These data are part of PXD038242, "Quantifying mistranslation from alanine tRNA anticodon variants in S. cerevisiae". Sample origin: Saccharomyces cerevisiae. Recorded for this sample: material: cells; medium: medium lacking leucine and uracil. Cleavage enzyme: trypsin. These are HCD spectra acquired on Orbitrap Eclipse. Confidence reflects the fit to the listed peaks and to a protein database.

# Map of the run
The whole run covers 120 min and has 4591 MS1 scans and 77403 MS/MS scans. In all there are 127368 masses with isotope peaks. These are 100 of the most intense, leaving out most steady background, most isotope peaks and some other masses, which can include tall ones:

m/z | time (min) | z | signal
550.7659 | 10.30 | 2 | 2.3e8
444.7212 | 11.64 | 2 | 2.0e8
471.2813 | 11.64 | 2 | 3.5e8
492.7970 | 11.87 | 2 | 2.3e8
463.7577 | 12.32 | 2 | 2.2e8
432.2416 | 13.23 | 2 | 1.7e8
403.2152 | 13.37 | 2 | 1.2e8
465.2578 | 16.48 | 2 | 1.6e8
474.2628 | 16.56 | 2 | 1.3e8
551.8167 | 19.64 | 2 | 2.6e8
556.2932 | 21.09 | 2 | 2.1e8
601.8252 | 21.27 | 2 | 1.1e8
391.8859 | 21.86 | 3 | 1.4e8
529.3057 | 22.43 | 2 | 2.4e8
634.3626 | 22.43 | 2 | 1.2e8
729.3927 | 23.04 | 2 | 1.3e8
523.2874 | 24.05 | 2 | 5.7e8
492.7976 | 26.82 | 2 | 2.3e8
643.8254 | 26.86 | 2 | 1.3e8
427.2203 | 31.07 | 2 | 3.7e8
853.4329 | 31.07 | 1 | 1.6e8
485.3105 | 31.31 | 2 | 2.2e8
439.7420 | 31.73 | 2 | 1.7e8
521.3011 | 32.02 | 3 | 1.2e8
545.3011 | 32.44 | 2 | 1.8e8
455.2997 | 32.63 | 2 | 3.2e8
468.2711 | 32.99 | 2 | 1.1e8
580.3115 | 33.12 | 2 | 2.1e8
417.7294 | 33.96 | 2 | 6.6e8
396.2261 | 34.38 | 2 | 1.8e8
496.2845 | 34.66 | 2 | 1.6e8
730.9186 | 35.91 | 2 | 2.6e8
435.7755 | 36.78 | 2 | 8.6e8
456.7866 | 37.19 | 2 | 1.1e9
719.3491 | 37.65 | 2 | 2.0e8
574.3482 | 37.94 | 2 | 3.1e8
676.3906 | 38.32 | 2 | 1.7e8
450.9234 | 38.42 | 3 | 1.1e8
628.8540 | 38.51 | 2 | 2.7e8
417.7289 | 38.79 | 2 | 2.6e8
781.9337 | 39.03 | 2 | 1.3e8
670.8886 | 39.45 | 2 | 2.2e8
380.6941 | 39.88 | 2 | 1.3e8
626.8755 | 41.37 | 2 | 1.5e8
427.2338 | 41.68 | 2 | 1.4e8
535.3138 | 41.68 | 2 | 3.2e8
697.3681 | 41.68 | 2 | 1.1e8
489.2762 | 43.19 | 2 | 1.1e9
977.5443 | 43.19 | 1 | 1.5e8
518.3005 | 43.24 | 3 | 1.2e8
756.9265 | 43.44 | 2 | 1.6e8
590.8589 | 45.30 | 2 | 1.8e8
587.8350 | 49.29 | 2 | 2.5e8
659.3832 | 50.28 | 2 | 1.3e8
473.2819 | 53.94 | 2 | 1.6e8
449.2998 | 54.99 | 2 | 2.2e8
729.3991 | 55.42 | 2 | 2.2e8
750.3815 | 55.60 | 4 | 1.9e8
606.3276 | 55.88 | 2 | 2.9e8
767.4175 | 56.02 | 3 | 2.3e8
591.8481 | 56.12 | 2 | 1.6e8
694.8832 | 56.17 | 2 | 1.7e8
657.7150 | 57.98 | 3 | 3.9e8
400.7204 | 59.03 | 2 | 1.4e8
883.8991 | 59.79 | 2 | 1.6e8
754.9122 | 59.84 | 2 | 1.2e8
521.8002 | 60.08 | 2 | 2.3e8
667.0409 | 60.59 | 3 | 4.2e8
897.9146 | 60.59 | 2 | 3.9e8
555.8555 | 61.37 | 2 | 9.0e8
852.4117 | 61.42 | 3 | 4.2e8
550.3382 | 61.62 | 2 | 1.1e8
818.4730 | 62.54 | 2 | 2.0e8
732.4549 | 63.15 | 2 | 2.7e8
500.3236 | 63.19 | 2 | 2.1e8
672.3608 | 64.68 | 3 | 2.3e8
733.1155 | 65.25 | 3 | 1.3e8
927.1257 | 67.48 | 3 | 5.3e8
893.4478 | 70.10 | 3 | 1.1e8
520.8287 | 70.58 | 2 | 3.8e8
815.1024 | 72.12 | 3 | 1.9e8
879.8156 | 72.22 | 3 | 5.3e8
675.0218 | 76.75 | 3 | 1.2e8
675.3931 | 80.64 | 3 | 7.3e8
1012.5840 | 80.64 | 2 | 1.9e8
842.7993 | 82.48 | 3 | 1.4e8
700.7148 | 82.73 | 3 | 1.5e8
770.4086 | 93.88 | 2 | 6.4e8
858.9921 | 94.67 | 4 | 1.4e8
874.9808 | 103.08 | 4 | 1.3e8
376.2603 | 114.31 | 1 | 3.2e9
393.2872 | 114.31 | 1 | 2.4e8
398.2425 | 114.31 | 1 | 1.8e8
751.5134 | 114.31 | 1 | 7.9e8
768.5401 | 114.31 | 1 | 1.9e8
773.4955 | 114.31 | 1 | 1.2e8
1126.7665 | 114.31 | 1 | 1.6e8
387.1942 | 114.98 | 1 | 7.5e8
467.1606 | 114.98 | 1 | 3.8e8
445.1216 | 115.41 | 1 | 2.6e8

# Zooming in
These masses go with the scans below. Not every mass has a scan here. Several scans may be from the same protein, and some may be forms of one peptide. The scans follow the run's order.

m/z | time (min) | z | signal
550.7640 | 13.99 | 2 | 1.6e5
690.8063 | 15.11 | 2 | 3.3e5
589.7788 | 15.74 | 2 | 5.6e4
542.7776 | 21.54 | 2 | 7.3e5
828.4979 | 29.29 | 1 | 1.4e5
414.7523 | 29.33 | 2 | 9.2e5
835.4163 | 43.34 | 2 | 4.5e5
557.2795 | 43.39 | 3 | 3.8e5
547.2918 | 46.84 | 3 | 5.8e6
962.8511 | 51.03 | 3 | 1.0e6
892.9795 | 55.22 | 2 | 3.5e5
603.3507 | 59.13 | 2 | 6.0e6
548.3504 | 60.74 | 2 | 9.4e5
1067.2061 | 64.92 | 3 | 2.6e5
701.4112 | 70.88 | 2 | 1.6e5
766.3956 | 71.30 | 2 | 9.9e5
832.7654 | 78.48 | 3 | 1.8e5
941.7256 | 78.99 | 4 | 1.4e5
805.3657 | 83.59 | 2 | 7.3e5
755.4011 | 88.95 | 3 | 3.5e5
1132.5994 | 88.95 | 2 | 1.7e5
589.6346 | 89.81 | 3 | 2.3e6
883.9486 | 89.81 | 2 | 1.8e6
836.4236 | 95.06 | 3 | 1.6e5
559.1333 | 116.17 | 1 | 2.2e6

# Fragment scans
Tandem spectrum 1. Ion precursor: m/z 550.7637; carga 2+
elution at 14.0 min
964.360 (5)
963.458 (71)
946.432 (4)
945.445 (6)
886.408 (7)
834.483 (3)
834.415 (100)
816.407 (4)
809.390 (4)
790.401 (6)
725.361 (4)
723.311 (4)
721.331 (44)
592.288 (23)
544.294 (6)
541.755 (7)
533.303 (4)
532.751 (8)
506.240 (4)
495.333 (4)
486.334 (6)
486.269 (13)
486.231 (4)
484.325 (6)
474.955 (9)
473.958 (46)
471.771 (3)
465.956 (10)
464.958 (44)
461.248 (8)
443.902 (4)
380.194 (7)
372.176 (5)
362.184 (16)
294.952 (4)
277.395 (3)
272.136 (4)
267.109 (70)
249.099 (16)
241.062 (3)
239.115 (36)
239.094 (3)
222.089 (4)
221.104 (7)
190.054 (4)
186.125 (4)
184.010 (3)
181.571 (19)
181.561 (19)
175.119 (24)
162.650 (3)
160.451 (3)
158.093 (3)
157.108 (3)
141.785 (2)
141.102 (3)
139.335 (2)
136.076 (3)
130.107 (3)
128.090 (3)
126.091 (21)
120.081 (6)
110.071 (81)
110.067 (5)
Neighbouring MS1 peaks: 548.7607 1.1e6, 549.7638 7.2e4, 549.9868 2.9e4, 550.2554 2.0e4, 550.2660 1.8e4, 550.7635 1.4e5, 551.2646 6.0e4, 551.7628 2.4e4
Peptide candidates:
* HEIEMTANR, 98%
From: mRNA cap guanine-N(7) methyltransferase (ABD1, P32783)
Explained peaks:
imm. H 110.071
y1-H2O 157.108
y1-NH3 158.093
y1 175.119
a2 239.115
b2-H2O 249.099
b2 267.109
y2-NH3 272.136
b3-H2O 362.184
int EIE 372.176
b3 380.194
y4 461.248
p-H2O^2+ 541.755
y5 592.288
y6 721.331
b6-H2O 723.311
y7-H2O 816.407
y7 834.415
y8-H2O 945.445
y8-NH3 946.432
y8 963.458

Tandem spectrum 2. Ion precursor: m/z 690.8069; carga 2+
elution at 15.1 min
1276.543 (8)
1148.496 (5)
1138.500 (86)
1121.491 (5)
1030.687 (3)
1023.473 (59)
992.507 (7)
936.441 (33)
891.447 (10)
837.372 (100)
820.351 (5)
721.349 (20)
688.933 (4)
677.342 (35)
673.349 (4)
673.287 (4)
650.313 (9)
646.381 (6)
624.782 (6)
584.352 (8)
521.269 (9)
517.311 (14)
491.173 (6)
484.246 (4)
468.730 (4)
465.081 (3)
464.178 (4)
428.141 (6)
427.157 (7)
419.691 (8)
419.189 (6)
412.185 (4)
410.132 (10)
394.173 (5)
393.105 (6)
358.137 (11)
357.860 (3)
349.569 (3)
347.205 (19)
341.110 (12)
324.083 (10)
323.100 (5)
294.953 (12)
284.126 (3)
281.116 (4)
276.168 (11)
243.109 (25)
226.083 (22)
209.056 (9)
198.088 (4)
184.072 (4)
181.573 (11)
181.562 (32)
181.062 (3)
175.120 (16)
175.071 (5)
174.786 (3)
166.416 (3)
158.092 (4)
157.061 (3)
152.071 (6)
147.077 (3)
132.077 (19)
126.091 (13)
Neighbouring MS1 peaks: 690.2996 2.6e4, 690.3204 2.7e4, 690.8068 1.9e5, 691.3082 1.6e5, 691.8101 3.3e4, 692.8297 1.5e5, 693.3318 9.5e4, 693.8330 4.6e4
Peptide candidates:
* NQDSVC[+57.0215]C[+57.0215]K[+42.0106]ATR, 99%
From: ADIPOR-like receptor IZH1 (IZH1, Q03419)
Explained peaks:
imm. K(ac)-NH3 126.091
y1-NH3 158.092
y1 175.120
b2-NH3 226.083
b2 243.109
y2 276.168
b3-NH3 341.110
y3 347.205
b3 358.137
y6^2+ 419.189
b4-H2O 427.157
b4-NH3 428.141
int C[+57.0215]C[+57.0215]K[+42.0106] 491.173
y4 517.311
y10-H2O^2+ 624.782
y5 677.342
y6-NH3 820.351
y6 837.372
y7 936.441
y8 1023.473
y9 1138.500

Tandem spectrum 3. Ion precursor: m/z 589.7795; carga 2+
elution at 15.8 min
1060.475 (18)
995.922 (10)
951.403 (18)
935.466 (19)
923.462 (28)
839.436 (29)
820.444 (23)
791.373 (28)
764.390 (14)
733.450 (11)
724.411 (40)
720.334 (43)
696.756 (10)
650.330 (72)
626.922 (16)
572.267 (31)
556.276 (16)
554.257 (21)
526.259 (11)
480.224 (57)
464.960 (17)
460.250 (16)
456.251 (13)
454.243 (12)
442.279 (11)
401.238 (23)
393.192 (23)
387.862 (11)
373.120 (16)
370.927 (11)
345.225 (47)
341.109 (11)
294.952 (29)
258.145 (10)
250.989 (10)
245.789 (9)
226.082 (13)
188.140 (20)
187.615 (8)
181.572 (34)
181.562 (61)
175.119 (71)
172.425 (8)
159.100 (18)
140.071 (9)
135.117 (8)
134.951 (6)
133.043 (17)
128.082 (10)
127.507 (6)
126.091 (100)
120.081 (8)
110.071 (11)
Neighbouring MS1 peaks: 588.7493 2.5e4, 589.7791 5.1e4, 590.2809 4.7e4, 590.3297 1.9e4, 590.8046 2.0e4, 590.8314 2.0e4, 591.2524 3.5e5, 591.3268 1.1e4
Peptide candidates:
* ENDK[+42.0106]K[+42.0106]SSMR, 90%
From: Vacuolar amino acid transporter 2 (AVT2, P39981)
Explained peaks:
imm. K(ac)-NH3 126.091
y1 175.119
b2-H2O 226.082
b3-H2O 341.109
y3 393.192
y4 480.224
y5 650.330
y6 820.444
y7 935.466

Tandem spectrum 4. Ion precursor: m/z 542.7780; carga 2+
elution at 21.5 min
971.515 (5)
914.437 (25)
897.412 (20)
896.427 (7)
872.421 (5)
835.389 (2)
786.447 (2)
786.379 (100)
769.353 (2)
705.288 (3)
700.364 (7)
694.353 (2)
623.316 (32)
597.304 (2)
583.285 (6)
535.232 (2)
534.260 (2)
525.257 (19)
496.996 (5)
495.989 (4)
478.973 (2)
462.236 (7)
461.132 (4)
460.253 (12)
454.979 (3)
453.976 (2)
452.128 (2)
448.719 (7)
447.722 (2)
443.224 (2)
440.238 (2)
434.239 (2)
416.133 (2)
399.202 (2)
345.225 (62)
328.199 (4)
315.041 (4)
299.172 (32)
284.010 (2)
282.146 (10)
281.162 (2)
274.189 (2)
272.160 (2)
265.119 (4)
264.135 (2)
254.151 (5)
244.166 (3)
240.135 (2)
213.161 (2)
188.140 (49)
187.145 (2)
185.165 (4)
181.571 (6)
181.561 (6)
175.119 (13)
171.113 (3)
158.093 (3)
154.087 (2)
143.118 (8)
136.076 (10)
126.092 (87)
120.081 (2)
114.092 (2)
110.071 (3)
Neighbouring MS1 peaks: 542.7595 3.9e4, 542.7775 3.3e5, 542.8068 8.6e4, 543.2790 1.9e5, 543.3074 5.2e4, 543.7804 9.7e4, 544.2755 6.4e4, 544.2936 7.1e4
Peptide candidates:
* K[+42.0106]QYYDK[+42.0106]R, 90%
From: Nucleoporin NUP170 (NUP170, P38181)
Explained peaks:
imm. K(ac)-NH3 126.092
imm. Y 136.076
a1 143.118
y1-NH3 158.093
y1 175.119
b2-H2O 281.162
b2-NH3 282.146
b2 299.172
y2-NH3 328.199
y2 345.225
a3 434.239
y3-NH3 443.224
y6-H2O^2+ 448.719
y3 460.253
b3 462.236
p-NH3^2+ 534.260
y4 623.316
y5-NH3 769.353
y5 786.379
y6-H2O 896.427
y6-NH3 897.412
y6 914.437

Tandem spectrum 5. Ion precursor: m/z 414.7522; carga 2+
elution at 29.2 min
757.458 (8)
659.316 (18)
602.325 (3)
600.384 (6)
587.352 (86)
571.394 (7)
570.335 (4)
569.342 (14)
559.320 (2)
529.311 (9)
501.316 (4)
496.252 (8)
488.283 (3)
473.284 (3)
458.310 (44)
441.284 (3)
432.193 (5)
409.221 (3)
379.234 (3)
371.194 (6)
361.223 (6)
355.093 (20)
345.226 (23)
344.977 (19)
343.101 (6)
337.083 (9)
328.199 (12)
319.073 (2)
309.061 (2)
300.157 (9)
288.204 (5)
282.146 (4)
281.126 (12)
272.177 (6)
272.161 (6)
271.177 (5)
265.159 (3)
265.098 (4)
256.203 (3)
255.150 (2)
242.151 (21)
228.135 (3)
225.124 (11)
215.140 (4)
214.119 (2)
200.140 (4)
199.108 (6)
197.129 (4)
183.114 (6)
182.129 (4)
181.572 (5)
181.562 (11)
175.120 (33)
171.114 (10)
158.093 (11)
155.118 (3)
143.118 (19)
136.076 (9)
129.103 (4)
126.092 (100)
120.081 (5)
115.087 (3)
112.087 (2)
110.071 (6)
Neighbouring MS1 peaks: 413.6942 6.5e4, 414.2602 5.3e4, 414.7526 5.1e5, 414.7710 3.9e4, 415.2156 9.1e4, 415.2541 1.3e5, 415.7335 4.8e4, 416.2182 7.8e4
Peptide candidates:
* AK[+42.0106]EIGLR, 95%
From: Nucleoporin NUP170 (NUP170, P38181)
Explained peaks:
imm. R-NH3 112.087
imm. K(ac)-NH3 126.092
imm. K(ac) 143.118
y1-NH3 158.093
int IG 171.114
y1 175.120
b2-NH3 225.124
b2 242.151
y2-NH3 271.177
int K[+42.0106]E-CO 272.161
int K[+42.0106]E-H2O 282.146
y2 288.204
int K[+42.0106]E 300.157
y3-NH3 328.199
y3 345.226
b3 371.194
y6^2+ 379.234
y4-NH3 441.284
y4 458.310
y5-H2O 569.342
y5 587.352
y6 757.458

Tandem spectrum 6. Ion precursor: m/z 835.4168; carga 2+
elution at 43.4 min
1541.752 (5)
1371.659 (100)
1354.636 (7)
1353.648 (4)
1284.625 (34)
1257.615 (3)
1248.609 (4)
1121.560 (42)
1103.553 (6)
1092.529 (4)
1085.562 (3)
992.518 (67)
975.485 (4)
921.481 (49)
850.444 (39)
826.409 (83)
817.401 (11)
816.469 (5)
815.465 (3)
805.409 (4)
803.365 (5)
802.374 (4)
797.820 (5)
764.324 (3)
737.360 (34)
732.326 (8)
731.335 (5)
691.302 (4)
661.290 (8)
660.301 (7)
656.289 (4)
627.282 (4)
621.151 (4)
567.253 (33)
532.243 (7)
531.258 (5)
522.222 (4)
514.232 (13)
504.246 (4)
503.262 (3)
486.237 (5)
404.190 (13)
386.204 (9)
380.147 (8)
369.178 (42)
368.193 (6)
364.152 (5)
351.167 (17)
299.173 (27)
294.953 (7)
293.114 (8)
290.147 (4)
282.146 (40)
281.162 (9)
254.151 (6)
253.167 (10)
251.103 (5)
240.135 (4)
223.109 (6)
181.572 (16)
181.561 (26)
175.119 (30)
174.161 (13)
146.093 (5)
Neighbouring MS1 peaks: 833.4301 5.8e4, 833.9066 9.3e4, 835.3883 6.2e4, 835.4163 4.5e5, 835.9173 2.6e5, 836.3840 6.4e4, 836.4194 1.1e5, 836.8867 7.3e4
Peptide candidates:
* QK[+42.0106]SYEAALK[+42.0106]YNDR, 90%
From: Nucleoporin NUP170 (NUP170, P38181)
Explained peaks:
y1 175.119
int SY-CO 223.109
int SY 251.103
b2-H2O 281.162
b2-NH3 282.146
y2 290.147
int YE 293.114
b2 299.173
int YEA 364.152
b3-H2O 368.193
b3-NH3 369.178
int SYE 380.147
b3 386.204
y3 404.190
b4-H2O 531.258
b4-NH3 532.243
y4 567.253
b5-H2O 660.301
b5-NH3 661.290
b6-H2O 731.335
b6-NH3 732.326
y5 737.360
b7-H2O 802.374
b7-NH3 803.365
p-H2O^2+ 826.409
y6 850.444
y7 921.481
y8-NH3 975.485
y8 992.518
b9-H2O 1085.562
y9 1121.560
y10 1284.625
y11-H2O 1353.648
y11-NH3 1354.636
y11 1371.659
y12 1541.752

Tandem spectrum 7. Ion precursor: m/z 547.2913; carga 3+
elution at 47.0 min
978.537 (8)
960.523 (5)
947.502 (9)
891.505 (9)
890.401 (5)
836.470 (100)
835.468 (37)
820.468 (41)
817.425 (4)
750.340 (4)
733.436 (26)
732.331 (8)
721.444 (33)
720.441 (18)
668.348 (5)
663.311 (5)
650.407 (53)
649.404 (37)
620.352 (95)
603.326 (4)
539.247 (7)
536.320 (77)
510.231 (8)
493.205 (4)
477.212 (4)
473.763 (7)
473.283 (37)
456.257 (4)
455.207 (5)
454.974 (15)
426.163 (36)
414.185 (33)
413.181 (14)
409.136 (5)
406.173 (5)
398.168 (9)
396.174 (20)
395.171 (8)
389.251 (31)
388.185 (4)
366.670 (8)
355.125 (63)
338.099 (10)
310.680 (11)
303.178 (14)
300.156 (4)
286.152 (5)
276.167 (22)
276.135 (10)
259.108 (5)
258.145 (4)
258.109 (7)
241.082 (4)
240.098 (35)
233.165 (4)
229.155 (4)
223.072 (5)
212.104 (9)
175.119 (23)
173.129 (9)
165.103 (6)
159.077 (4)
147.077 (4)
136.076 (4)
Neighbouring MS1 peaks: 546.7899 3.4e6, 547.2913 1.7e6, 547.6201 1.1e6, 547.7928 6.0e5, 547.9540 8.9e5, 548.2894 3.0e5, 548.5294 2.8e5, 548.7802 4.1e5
Peptide candidates: no reliable match
A peptide near this m/z would explain some peaks: EQDALFITR, 2+, precursor 546.79. Ions: y1 175.119, b2 258.109, y2 276.167, y3 389.251, y4 536.320, y5 649.404, y6 720.441, y7 835.468

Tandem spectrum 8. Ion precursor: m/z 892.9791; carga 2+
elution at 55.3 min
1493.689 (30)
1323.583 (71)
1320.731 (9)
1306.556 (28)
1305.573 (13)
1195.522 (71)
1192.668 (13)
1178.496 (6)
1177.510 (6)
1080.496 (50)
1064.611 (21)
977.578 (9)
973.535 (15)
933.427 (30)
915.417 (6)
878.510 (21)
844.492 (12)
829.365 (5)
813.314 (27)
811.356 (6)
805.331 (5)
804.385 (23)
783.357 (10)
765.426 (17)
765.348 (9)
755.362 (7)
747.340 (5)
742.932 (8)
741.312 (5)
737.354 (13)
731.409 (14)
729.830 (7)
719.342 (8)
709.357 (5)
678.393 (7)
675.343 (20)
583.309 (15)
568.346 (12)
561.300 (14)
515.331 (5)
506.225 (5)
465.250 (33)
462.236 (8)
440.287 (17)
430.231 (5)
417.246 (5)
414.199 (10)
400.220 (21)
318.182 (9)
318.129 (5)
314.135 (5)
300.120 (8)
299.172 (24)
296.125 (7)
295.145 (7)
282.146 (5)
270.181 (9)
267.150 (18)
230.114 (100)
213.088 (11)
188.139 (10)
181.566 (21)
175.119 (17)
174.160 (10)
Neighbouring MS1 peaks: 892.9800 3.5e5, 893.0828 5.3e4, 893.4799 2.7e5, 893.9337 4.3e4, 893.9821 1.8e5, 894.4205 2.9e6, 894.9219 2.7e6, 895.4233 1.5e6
Peptide candidates:
* K[+42.0106]VK[+42.0106]QYIEPESVK[+42.0106]PN, 90%
From: mRNA cap guanine-N(7) methyltransferase (ABD1, P32783)
Explained peaks:
y2-NH3 213.088
y2 230.114
b2 270.181
int PES-H2O 296.125
int PES 314.135
y3 400.220
b3 440.287
int K[+42.0106]QY 462.236
int VK[+42.0106]QY 561.300
b4 568.346
int PESVK[+42.0106] 583.309
b5 731.409
b6 844.492
b7 973.535

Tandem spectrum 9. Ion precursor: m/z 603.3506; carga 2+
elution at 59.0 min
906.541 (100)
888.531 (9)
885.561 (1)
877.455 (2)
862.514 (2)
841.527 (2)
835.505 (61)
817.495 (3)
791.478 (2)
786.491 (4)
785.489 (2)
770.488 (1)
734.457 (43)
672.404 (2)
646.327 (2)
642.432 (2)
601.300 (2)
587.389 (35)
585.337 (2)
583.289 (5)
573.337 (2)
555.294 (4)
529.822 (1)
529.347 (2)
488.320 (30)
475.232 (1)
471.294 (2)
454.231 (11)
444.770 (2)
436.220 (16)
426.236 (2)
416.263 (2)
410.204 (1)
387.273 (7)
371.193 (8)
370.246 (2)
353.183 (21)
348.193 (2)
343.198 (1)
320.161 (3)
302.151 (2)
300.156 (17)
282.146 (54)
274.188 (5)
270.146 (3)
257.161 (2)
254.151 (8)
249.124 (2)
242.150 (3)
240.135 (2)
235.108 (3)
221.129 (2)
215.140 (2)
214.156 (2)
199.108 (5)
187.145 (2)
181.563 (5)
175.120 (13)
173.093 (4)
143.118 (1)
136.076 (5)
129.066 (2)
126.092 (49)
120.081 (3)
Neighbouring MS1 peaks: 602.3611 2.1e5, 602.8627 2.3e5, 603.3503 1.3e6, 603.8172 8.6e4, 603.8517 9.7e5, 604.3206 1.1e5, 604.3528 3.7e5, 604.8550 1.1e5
Peptide candidates:
* EK[+42.0106]ATFVTLVR, 99%
From: Alpha-1,2 mannosyltransferase KTR1 (KTR1, P27810)
Explained peaks:
imm. F 120.081
imm. K(ac)-NH3 126.092
imm. K(ac) 143.118
int AT 173.093
y1 175.120
int TL-CO 187.145
int K[+42.0106]A-CO 214.156
int TL 215.140
int TF-CO 221.129
int K[+42.0106]A 242.150
int TF 249.124
y2-NH3 257.161
y2 274.188
b2-H2O 282.146
b2 300.156
int ATF-H2O 302.151
int ATF 320.161
a3 343.198
int TFV 348.193
b3-H2O 353.183
y3-NH3 370.246
b3 371.193
y3 387.273
y8-H2O^2+ 444.770
b4-H2O 454.231
y4-NH3 471.294
y4 488.320
y9-H2O^2+ 529.822
y5 587.389
b5-H2O 601.300
y6 734.457
y7-H2O 817.495
y7 835.505
y8-H2O 888.531
y8 906.541

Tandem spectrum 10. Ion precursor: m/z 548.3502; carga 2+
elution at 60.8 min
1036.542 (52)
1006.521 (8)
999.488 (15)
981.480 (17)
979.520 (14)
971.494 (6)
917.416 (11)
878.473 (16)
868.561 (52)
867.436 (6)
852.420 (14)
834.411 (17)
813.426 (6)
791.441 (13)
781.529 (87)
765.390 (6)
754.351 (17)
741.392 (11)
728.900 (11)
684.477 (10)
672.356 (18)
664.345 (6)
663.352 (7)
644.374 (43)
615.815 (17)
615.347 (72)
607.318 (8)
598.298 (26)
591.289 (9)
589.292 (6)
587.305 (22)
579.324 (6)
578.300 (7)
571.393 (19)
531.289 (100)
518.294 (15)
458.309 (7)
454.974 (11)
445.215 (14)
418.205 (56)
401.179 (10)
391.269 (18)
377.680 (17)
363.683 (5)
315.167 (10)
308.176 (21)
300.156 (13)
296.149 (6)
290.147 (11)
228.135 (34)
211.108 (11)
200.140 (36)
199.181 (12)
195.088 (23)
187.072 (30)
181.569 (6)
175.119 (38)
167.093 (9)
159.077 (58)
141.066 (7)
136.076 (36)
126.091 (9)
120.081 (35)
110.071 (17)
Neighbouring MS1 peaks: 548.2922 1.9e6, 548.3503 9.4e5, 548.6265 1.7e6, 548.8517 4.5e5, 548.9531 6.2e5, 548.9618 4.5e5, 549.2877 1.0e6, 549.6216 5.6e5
Peptide candidates:
* NLSPIIK[+42.0106]LR, 99%
From: mRNA cap guanine-N(7) methyltransferase (ABD1, P32783)
Explained peaks:
imm. K(ac)-NH3 126.091
y1 175.119
a2 200.140
b2-NH3 211.108
b2 228.135
b3 315.167
y6^2+ 391.269
y3 458.309
y4 571.393
y5 684.477
y6 781.529
y7 868.561

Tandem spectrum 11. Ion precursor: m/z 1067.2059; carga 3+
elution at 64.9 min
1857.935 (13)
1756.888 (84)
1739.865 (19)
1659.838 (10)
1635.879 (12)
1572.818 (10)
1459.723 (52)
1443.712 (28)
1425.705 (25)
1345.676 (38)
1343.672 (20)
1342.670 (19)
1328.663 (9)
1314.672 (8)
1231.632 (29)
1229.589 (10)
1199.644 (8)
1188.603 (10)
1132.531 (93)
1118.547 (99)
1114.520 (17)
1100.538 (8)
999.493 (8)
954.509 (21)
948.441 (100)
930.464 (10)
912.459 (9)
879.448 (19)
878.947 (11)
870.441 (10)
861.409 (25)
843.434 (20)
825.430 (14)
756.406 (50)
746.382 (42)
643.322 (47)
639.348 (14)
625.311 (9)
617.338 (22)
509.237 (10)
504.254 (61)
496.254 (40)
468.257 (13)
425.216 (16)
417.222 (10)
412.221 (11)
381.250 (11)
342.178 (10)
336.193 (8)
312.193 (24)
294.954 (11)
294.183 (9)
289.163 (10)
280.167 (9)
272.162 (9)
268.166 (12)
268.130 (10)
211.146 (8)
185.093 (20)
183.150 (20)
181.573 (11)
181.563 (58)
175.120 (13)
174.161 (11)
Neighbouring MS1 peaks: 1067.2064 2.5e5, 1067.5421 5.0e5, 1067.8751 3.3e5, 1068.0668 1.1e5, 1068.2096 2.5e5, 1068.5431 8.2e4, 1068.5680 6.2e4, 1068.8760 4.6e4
Peptide candidates:
* VTSHAFISSSDPITPSINNLK[+42.0106]SDEISQNR, 99%
From: Nucleoporin NUP170 (NUP170, P38181)
Explained peaks:
y1 175.120
int PI-CO 183.150
int PS 185.093
int PI 211.146
y2 289.163
int PIT-H2O 294.183
int PIT 312.193
int INN 342.178
int PSIN 412.221
y3 417.222
b4 425.216
a5 468.257
b5 496.254
y4 504.254
y5 617.338
b6-H2O 625.311
int PSINNL 639.348
b6 643.322
y6 746.382
b7 756.406
b8-H2O 825.430
b8 843.434
y7 861.409
y15-NH3^2+ 870.441
y15^2+ 878.947
y15^2+ iso1 879.448
b9-H2O 912.459
b9 930.464
y8 948.441
b10-H2O 999.493
y9-H2O 1100.538
b11-H2O 1114.520
y9 1118.547
b11 1132.531
b12 1229.589
y10 1231.632
a13 1314.672
b13 1342.670
y24-H2O^2+ 1343.672
y11 1345.676
b14-H2O 1425.705
b14 1443.712
y12 1459.723
y14 1659.838
y15-NH3 1739.865
y15 1756.888
y16 1857.935

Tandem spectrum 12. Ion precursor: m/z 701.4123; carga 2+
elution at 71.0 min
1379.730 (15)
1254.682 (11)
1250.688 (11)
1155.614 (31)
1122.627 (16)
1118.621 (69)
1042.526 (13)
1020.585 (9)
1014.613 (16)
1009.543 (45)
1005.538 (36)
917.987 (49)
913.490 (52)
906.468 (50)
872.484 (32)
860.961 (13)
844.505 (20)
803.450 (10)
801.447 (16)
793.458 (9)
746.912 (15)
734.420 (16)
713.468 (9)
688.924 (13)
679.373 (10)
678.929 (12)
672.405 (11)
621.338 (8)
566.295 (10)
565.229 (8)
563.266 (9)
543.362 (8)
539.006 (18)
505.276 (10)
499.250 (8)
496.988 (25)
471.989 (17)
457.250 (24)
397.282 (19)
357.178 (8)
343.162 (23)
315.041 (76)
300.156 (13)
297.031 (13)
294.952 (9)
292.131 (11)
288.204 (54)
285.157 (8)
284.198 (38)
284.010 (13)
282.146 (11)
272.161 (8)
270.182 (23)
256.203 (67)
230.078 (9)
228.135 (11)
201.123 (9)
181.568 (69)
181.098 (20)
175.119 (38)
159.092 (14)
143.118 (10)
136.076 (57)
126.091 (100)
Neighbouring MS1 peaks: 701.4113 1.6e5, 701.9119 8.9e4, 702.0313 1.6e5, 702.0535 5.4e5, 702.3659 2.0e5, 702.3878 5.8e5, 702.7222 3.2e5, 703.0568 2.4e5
Peptide candidates:
* K[+42.0106]ILVGDLEK[+42.0106]FR, 90%
From: Glycolytic genes transcriptional activator GCR1 (GCR1, P07261)
Explained peaks:
imm. K(ac)-NH3 126.091
a1 143.118
y1 175.119
a2 256.203
int LVG 270.182
b2 284.198
b3 397.282
y4 621.338
y5 734.420
y7 906.468
y8 1005.538
y9 1118.621

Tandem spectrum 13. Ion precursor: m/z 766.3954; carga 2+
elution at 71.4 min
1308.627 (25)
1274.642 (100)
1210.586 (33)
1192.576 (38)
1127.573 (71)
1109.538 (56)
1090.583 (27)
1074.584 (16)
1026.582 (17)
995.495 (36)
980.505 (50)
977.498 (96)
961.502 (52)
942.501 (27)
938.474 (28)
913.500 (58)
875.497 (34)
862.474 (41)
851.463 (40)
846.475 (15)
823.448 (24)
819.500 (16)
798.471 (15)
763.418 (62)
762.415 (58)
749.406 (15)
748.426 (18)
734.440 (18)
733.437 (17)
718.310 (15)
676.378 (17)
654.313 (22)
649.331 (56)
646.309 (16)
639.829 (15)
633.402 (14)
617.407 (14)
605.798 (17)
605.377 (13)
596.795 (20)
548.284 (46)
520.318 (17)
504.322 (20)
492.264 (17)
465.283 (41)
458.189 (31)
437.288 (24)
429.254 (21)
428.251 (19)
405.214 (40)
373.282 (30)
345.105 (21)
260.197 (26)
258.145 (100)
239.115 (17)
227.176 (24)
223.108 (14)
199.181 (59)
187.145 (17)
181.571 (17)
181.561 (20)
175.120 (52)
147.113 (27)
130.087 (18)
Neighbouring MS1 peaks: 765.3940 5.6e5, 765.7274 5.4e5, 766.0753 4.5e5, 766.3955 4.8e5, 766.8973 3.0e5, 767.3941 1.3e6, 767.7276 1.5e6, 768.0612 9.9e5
Peptide candidates:
* SK[+42.0106]FFESAEILYR, 90%
From: Nucleoporin NUP170 (NUP170, P38181)
Explained peaks:
y1 175.120
b2 258.145
b3 405.214
y7 851.463
y8 980.505
y9 1127.573
y10 1274.642

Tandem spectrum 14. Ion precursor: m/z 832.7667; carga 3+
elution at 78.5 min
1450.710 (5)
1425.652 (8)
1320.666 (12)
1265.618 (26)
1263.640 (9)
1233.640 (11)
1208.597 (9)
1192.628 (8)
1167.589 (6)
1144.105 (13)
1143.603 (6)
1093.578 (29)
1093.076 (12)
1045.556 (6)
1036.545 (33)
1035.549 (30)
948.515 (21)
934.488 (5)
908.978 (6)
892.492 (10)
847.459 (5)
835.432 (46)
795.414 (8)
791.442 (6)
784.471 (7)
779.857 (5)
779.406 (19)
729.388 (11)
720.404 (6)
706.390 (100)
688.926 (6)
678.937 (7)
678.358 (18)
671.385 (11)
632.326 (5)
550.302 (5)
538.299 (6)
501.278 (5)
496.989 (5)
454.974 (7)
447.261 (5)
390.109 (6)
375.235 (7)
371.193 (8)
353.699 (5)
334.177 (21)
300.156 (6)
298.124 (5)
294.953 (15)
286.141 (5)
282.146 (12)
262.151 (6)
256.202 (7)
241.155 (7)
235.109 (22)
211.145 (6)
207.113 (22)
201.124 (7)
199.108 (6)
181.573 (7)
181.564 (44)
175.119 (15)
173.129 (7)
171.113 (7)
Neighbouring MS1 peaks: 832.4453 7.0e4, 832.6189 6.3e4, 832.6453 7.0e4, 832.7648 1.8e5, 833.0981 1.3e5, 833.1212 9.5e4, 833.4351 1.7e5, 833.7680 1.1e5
Peptide candidates:
* AYVITEK[+42.0106]SLEGPMSIEPAYISR, 99%
From: Nucleoporin NUP170 (NUP170, P38181)
Explained peaks:
int SL-CO 173.129
y1 175.119
int SL 201.124
a2 207.113
b2 235.109
y2 262.151
int EK[+42.0106]-H2O 282.146
int EK[+42.0106] 300.156
b3 334.177
y6^2+ 353.699
y3 375.235
b4 447.261
y4 538.299
y11^2+ 632.326
y6 706.390
y7 835.432
b7 847.459
b8 934.488
y8 948.515
y9 1035.549
y9 iso1 1036.545
b11 1233.640
y11 1263.640
y12 1320.666

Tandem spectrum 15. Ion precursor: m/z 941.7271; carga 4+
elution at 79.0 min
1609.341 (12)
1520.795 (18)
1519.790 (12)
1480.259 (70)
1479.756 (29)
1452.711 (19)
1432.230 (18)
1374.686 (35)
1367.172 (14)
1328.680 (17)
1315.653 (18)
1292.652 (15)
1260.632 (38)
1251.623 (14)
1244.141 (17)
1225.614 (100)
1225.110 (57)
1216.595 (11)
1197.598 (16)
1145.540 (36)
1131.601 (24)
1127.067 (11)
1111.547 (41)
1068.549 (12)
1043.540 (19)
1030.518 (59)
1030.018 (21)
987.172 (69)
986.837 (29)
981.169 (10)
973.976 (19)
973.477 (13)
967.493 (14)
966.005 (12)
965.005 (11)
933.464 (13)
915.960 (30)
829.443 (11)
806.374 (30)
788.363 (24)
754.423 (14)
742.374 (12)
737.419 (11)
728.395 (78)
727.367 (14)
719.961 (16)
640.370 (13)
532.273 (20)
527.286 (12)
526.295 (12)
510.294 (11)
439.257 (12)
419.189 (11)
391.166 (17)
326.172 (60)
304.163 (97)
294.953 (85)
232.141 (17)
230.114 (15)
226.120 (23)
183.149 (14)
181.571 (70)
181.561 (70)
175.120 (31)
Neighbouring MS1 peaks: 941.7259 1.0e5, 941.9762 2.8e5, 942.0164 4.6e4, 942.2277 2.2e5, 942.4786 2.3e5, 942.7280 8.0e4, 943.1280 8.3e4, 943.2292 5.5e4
Peptide candidates:
* VSGM[+15.9949]GTSK[+42.0106]PLDLAGK[+42.0106]YIDHLQHK[+42.0106]DSNTPVLDER, 90%
From: Nucleoporin NUP170 (NUP170, P38181)
Explained peaks:
y1 175.120
b3-H2O 226.120
y2 304.163
int PLD 326.172
b4 391.166
y3 419.189
int PLDL 439.257
int PLDLA 510.294
y4 532.273
y6 728.395
b8-CH4SO 742.374
b8-H2O 788.363
b8 806.374
y7 829.443
y15^2+ 915.960
b18^2+ 967.493
y16^2+ 973.477
y16^2+ iso1 973.976
y25^3+ 986.837
y25^3+ iso1 987.172
y17^2+ 1030.018
y9 1030.518
y26^3+ 1043.540
y18^2+ 1111.547
y10 1145.540
b22-NH3^2+ 1216.595
b22^2+ 1225.110
b22^2+ iso1 1225.614
y21-H2O^2+ 1251.623
y21^2+ 1260.632
b13 1315.653
y23^2+ 1374.686
y12 1452.711
y25^2+ 1479.756
y25^2+ iso1 1480.259

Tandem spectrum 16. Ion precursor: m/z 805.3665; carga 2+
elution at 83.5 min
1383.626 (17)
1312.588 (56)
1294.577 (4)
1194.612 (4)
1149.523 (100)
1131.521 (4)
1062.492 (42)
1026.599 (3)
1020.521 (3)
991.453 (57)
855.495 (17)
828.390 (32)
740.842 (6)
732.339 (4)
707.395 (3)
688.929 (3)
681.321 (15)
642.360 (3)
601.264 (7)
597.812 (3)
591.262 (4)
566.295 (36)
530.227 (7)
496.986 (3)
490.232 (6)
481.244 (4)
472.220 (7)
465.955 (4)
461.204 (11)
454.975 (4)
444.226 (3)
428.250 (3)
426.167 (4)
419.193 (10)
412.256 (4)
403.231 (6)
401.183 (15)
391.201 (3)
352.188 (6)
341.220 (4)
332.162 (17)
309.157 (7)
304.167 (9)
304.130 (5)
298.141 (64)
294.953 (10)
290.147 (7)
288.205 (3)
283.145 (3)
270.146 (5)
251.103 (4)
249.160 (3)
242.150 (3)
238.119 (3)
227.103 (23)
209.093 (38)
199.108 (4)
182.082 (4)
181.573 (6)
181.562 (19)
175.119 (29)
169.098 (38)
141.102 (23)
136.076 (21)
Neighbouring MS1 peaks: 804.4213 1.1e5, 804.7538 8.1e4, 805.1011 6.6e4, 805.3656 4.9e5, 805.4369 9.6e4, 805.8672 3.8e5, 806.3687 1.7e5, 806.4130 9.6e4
Peptide candidates:
* [+42.0106]-SPAYSAYFDYLDR, 90%
From: Alpha-1,2 mannosyltransferase KTR1 (KTR1, P27810)
Explained peaks:
imm. Y 136.076
int PA-CO 141.102
int PA 169.098
y1 175.119
a2 199.108
b2-H2O 209.093
b2 227.103
int YS 251.103
a3 270.146
y2 290.147
b3 298.141
int PAY 332.162
y3 403.231
int PAYS 419.193
int YFD 426.167
b4 461.204
int PAYSA 490.232
b5-H2O 530.227
y4 566.295
b6-H2O 601.264
y5 681.321
y12^2+ 740.842
y6 828.390
y7 991.453
y8 1062.492
y9-H2O 1131.521
y9 1149.523
y10-H2O 1294.577
y10 1312.588
y11 1383.626

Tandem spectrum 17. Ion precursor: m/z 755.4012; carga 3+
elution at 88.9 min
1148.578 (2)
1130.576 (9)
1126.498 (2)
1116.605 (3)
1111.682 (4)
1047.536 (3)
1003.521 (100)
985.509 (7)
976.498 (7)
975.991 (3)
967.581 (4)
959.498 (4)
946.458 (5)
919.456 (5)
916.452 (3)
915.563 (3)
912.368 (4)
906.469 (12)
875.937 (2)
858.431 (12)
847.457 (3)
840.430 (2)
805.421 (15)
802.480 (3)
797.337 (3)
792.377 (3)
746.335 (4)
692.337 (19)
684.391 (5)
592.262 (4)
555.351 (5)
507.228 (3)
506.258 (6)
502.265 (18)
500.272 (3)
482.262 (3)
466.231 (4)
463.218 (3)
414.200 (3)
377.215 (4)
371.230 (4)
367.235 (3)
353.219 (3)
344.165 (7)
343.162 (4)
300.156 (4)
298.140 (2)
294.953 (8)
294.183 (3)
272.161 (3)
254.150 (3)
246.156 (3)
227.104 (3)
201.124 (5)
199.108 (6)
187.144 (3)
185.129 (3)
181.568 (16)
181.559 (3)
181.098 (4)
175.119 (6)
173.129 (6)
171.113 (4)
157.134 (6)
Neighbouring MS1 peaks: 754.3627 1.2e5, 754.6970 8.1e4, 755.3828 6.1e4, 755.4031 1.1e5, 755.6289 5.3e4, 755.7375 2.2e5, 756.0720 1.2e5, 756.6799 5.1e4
Peptide candidates:
* AISIK[+42.0106]EYEATIPTLWETTR, 99%
From: Alpha-1,2 mannosyltransferase KTR1 (KTR1, P27810)
Explained peaks:
a2 157.134
int PT-CO 171.113
int IS-CO 173.129
y1 175.119
int PT-H2O 181.098
b2 185.129
int PT 199.108
int IS 201.124
b3-H2O 254.150
b3 272.161
int K[+42.0106]E 300.156
int SIK[+42.0106]-H2O 353.219
b4-H2O 367.235
int SIK[+42.0106] 371.230
y3 377.215
int K[+42.0106]EY 463.218
int SIK[+42.0106]E 500.272
y8^2+ 502.265
y4 506.258
b5 555.351
int K[+42.0106]EYE 592.262
b6 684.391
y5 692.337
y6 805.421
b7 847.457
y7 906.469
b8 976.498
y8-H2O 985.509
y8 1003.521
b9 1047.536
y9 1116.605
b10-H2O 1130.576
b10 1148.578

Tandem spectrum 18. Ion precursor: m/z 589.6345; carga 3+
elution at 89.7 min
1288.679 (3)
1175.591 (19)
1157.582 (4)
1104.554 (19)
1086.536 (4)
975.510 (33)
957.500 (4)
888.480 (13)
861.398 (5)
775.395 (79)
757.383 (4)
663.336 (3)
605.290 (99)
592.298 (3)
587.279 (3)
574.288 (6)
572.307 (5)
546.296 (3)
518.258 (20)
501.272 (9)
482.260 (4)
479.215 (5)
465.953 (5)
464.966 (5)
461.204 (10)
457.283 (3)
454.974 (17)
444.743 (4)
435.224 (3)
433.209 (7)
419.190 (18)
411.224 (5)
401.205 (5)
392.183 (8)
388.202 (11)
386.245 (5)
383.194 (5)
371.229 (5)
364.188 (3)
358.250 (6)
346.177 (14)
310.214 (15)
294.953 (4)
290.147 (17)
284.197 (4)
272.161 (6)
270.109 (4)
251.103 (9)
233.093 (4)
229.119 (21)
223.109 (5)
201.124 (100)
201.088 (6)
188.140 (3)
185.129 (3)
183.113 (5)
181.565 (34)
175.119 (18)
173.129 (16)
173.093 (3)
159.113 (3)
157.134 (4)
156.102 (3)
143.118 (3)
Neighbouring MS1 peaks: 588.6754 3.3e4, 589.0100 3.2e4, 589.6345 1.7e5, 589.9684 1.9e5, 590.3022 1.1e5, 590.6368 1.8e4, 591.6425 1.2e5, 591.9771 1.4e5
Peptide candidates:
* DLYSLAESIK[+42.0106]SVEDR, 99%
From: Alpha-1,2 mannosyltransferase KTR1 (KTR1, P27810)
Explained peaks:
imm. K(ac) 143.118
int LA-CO 157.134
int AE-CO 173.093
y1 175.119
int LA 185.129
int AE 201.088
a2 201.124
int YS-CO 223.109
b2 229.119
int YS-H2O 233.093
int YS 251.103
int SLA 272.161
int IK[+42.0106] 284.197
y2 290.147
a3 364.188
int SIK[+42.0106] 371.229
y6^2+ 388.202
b3 392.183
int SLAE 401.205
y3 419.190
int YSLA 435.224
y7^2+ 444.743
b4-H2O 461.204
b4 479.215
y4 518.258
b5-H2O 574.288
y5-H2O 587.279
b5 592.298
y5 605.290
b6 663.336
y6-H2O 757.383
y6 775.395
b8-H2O 861.398
y7 888.480
y8-H2O 957.500
y8 975.510
y9-H2O 1086.536
y9 1104.554
y10-H2O 1157.582
y10 1175.591
y11 1288.679

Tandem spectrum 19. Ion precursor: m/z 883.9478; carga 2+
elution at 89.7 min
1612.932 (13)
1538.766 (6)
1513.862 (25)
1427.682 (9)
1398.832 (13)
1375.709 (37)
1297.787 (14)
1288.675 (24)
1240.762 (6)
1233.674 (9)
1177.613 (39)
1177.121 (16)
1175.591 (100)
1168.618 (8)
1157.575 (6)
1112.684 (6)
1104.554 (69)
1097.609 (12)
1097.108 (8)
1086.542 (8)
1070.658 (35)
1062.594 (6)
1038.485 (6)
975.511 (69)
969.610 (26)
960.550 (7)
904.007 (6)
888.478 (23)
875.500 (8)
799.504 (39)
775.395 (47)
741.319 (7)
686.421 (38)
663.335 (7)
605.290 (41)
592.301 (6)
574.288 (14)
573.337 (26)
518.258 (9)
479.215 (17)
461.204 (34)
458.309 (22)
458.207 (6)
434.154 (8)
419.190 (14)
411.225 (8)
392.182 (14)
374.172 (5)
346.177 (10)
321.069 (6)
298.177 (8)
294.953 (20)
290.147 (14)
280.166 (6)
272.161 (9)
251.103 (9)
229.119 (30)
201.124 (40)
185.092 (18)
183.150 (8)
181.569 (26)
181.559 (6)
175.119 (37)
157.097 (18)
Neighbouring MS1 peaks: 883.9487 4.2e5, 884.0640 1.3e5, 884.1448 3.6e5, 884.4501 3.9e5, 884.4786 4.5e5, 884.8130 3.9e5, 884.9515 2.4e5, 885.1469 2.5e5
Same neutral mass as scan 18, in a different charge state and at about the same time. The peaks in common include scan 18's y4, y5, y6, y7, y8, y9, y10 and y11.
Peptide candidates:
* DLYSLAESIK[+42.0106]SVEDR, 99%
From: Alpha-1,2 mannosyltransferase KTR1 (KTR1, P27810)
Explained peaks:
y1 175.119
a2 201.124
b2 229.119
int YS 251.103
int SLA 272.161
y2 290.147
b3-H2O 374.172
b3 392.182
y3 419.190
b4-H2O 461.204
b4 479.215
y4 518.258
b5-H2O 574.288
b5 592.301
y5 605.290
b6 663.335
y6 775.395
y7 888.478
y8 975.511
y9-H2O 1086.542
y9 1104.554
y10-H2O 1157.575
y10 1175.591
y11 1288.675
y12 1375.709
y13 1538.766

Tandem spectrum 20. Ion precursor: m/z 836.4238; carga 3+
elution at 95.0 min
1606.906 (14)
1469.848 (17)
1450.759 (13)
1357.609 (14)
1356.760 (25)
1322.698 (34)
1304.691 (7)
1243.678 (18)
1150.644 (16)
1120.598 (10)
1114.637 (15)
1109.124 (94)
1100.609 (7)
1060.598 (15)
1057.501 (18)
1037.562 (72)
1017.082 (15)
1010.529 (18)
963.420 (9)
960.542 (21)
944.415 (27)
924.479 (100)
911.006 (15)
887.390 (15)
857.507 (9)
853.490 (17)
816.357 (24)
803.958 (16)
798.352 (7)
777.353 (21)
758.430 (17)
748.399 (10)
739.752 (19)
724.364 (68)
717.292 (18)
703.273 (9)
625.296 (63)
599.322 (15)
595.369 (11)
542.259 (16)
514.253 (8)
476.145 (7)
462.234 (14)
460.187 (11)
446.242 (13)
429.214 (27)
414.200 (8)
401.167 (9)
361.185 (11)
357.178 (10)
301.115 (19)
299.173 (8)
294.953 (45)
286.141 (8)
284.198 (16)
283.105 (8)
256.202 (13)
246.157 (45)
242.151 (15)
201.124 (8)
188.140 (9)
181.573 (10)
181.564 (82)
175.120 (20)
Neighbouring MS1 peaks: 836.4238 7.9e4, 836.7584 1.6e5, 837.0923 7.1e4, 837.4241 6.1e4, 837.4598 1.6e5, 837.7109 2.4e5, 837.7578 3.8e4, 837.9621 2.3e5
Peptide candidates:
* IQDAC[+57.0215]EVAGIQGDILSLVYTDAR, 99%
From: Nucleoporin NUP170 (NUP170, P38181)
Explained peaks:
y1 175.120
int LS 201.124
b2 242.151
y2 246.157
int GDI 286.141
int GIQ 299.173
int QGD 301.115
b3 357.178
y3 361.185
int IQGD 414.200
int AC[+57.0215]EV 460.187
y4 462.234
int DAC[+57.0215]E 476.145
y5 625.296
b6 717.292
y6 724.364
b7-H2O 798.352
b7 816.357
b8 887.390
y8 924.479
b9 944.415
y9 1037.562
b10 1057.501
y10 1150.644
y12-H2O 1304.691
y12 1322.698
b13 1357.609
y13 1450.759

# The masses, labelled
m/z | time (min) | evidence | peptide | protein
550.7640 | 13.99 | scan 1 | HEIEMTANR | ABD1
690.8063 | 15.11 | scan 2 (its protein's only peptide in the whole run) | NQDSVC[+57.0215]C[+57.0215]K[+42.0106]ATR | IZH1 (rests on one peptide)
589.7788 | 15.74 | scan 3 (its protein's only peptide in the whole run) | ENDK[+42.0106]K[+42.0106]SSMR | AVT2 (rests on one peptide)
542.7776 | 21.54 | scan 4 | K[+42.0106]QYYDK[+42.0106]R | NUP170
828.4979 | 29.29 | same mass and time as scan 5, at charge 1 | AK[+42.0106]EIGLR | NUP170
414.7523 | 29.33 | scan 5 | AK[+42.0106]EIGLR | NUP170
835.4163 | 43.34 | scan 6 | QK[+42.0106]SYEAALK[+42.0106]YNDR | NUP170
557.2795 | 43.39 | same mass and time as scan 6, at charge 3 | QK[+42.0106]SYEAALK[+42.0106]YNDR | NUP170
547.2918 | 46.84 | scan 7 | unassigned | -
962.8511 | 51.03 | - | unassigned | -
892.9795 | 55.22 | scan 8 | K[+42.0106]VK[+42.0106]QYIEPESVK[+42.0106]PN | ABD1
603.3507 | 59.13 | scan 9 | EK[+42.0106]ATFVTLVR | KTR1
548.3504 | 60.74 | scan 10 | NLSPIIK[+42.0106]LR | ABD1
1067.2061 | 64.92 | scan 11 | VTSHAFISSSDPITPSINNLK[+42.0106]SDEISQNR | NUP170
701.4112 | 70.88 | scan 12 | K[+42.0106]ILVGDLEK[+42.0106]FR | GCR1
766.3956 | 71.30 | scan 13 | SK[+42.0106]FFESAEILYR | NUP170
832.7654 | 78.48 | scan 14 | AYVITEK[+42.0106]SLEGPMSIEPAYISR | NUP170
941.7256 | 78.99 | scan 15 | VSGM[+15.9949]GTSK[+42.0106]PLDLAGK[+42.0106]YIDHLQHK[+42.0106]DSNTPVLDER | NUP170
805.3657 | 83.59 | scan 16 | [+42.0106]-SPAYSAYFDYLDR | KTR1
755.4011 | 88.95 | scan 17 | AISIK[+42.0106]EYEATIPTLWETTR | KTR1
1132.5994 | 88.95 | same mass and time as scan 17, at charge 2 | AISIK[+42.0106]EYEATIPTLWETTR | KTR1
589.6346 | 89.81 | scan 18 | DLYSLAESIK[+42.0106]SVEDR | KTR1
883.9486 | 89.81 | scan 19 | DLYSLAESIK[+42.0106]SVEDR | KTR1
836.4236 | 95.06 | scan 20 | IQDAC[+57.0215]EVAGIQGDILSLVYTDAR | NUP170
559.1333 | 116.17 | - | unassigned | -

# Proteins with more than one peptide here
- Scans 1, 8 and 10: 3 peptides of mRNA cap guanine-N(7) methyltransferase (ABD1, P32783). These scans cover residues 106-114, 139-147 and 423-436 of its 436 residues.
- Scans 4, 5, 6, 11, 13, 14, 15 and 20: 8 peptides of Nucleoporin NUP170 (NUP170, P38181). These scans cover residues 92-124, 379-400, 798-826, 1013-1019, 1095-1101, 1143-1155, 1208-1219 and 1262-1284 of its 1502 residues.
- Scans 9, 16, 17, 18 and 19: 4 peptides of Alpha-1,2 mannosyltransferase KTR1 (KTR1, P27810). These scans cover residues 71-80, 83-97, 225-243 and 289-301 of its 393 residues.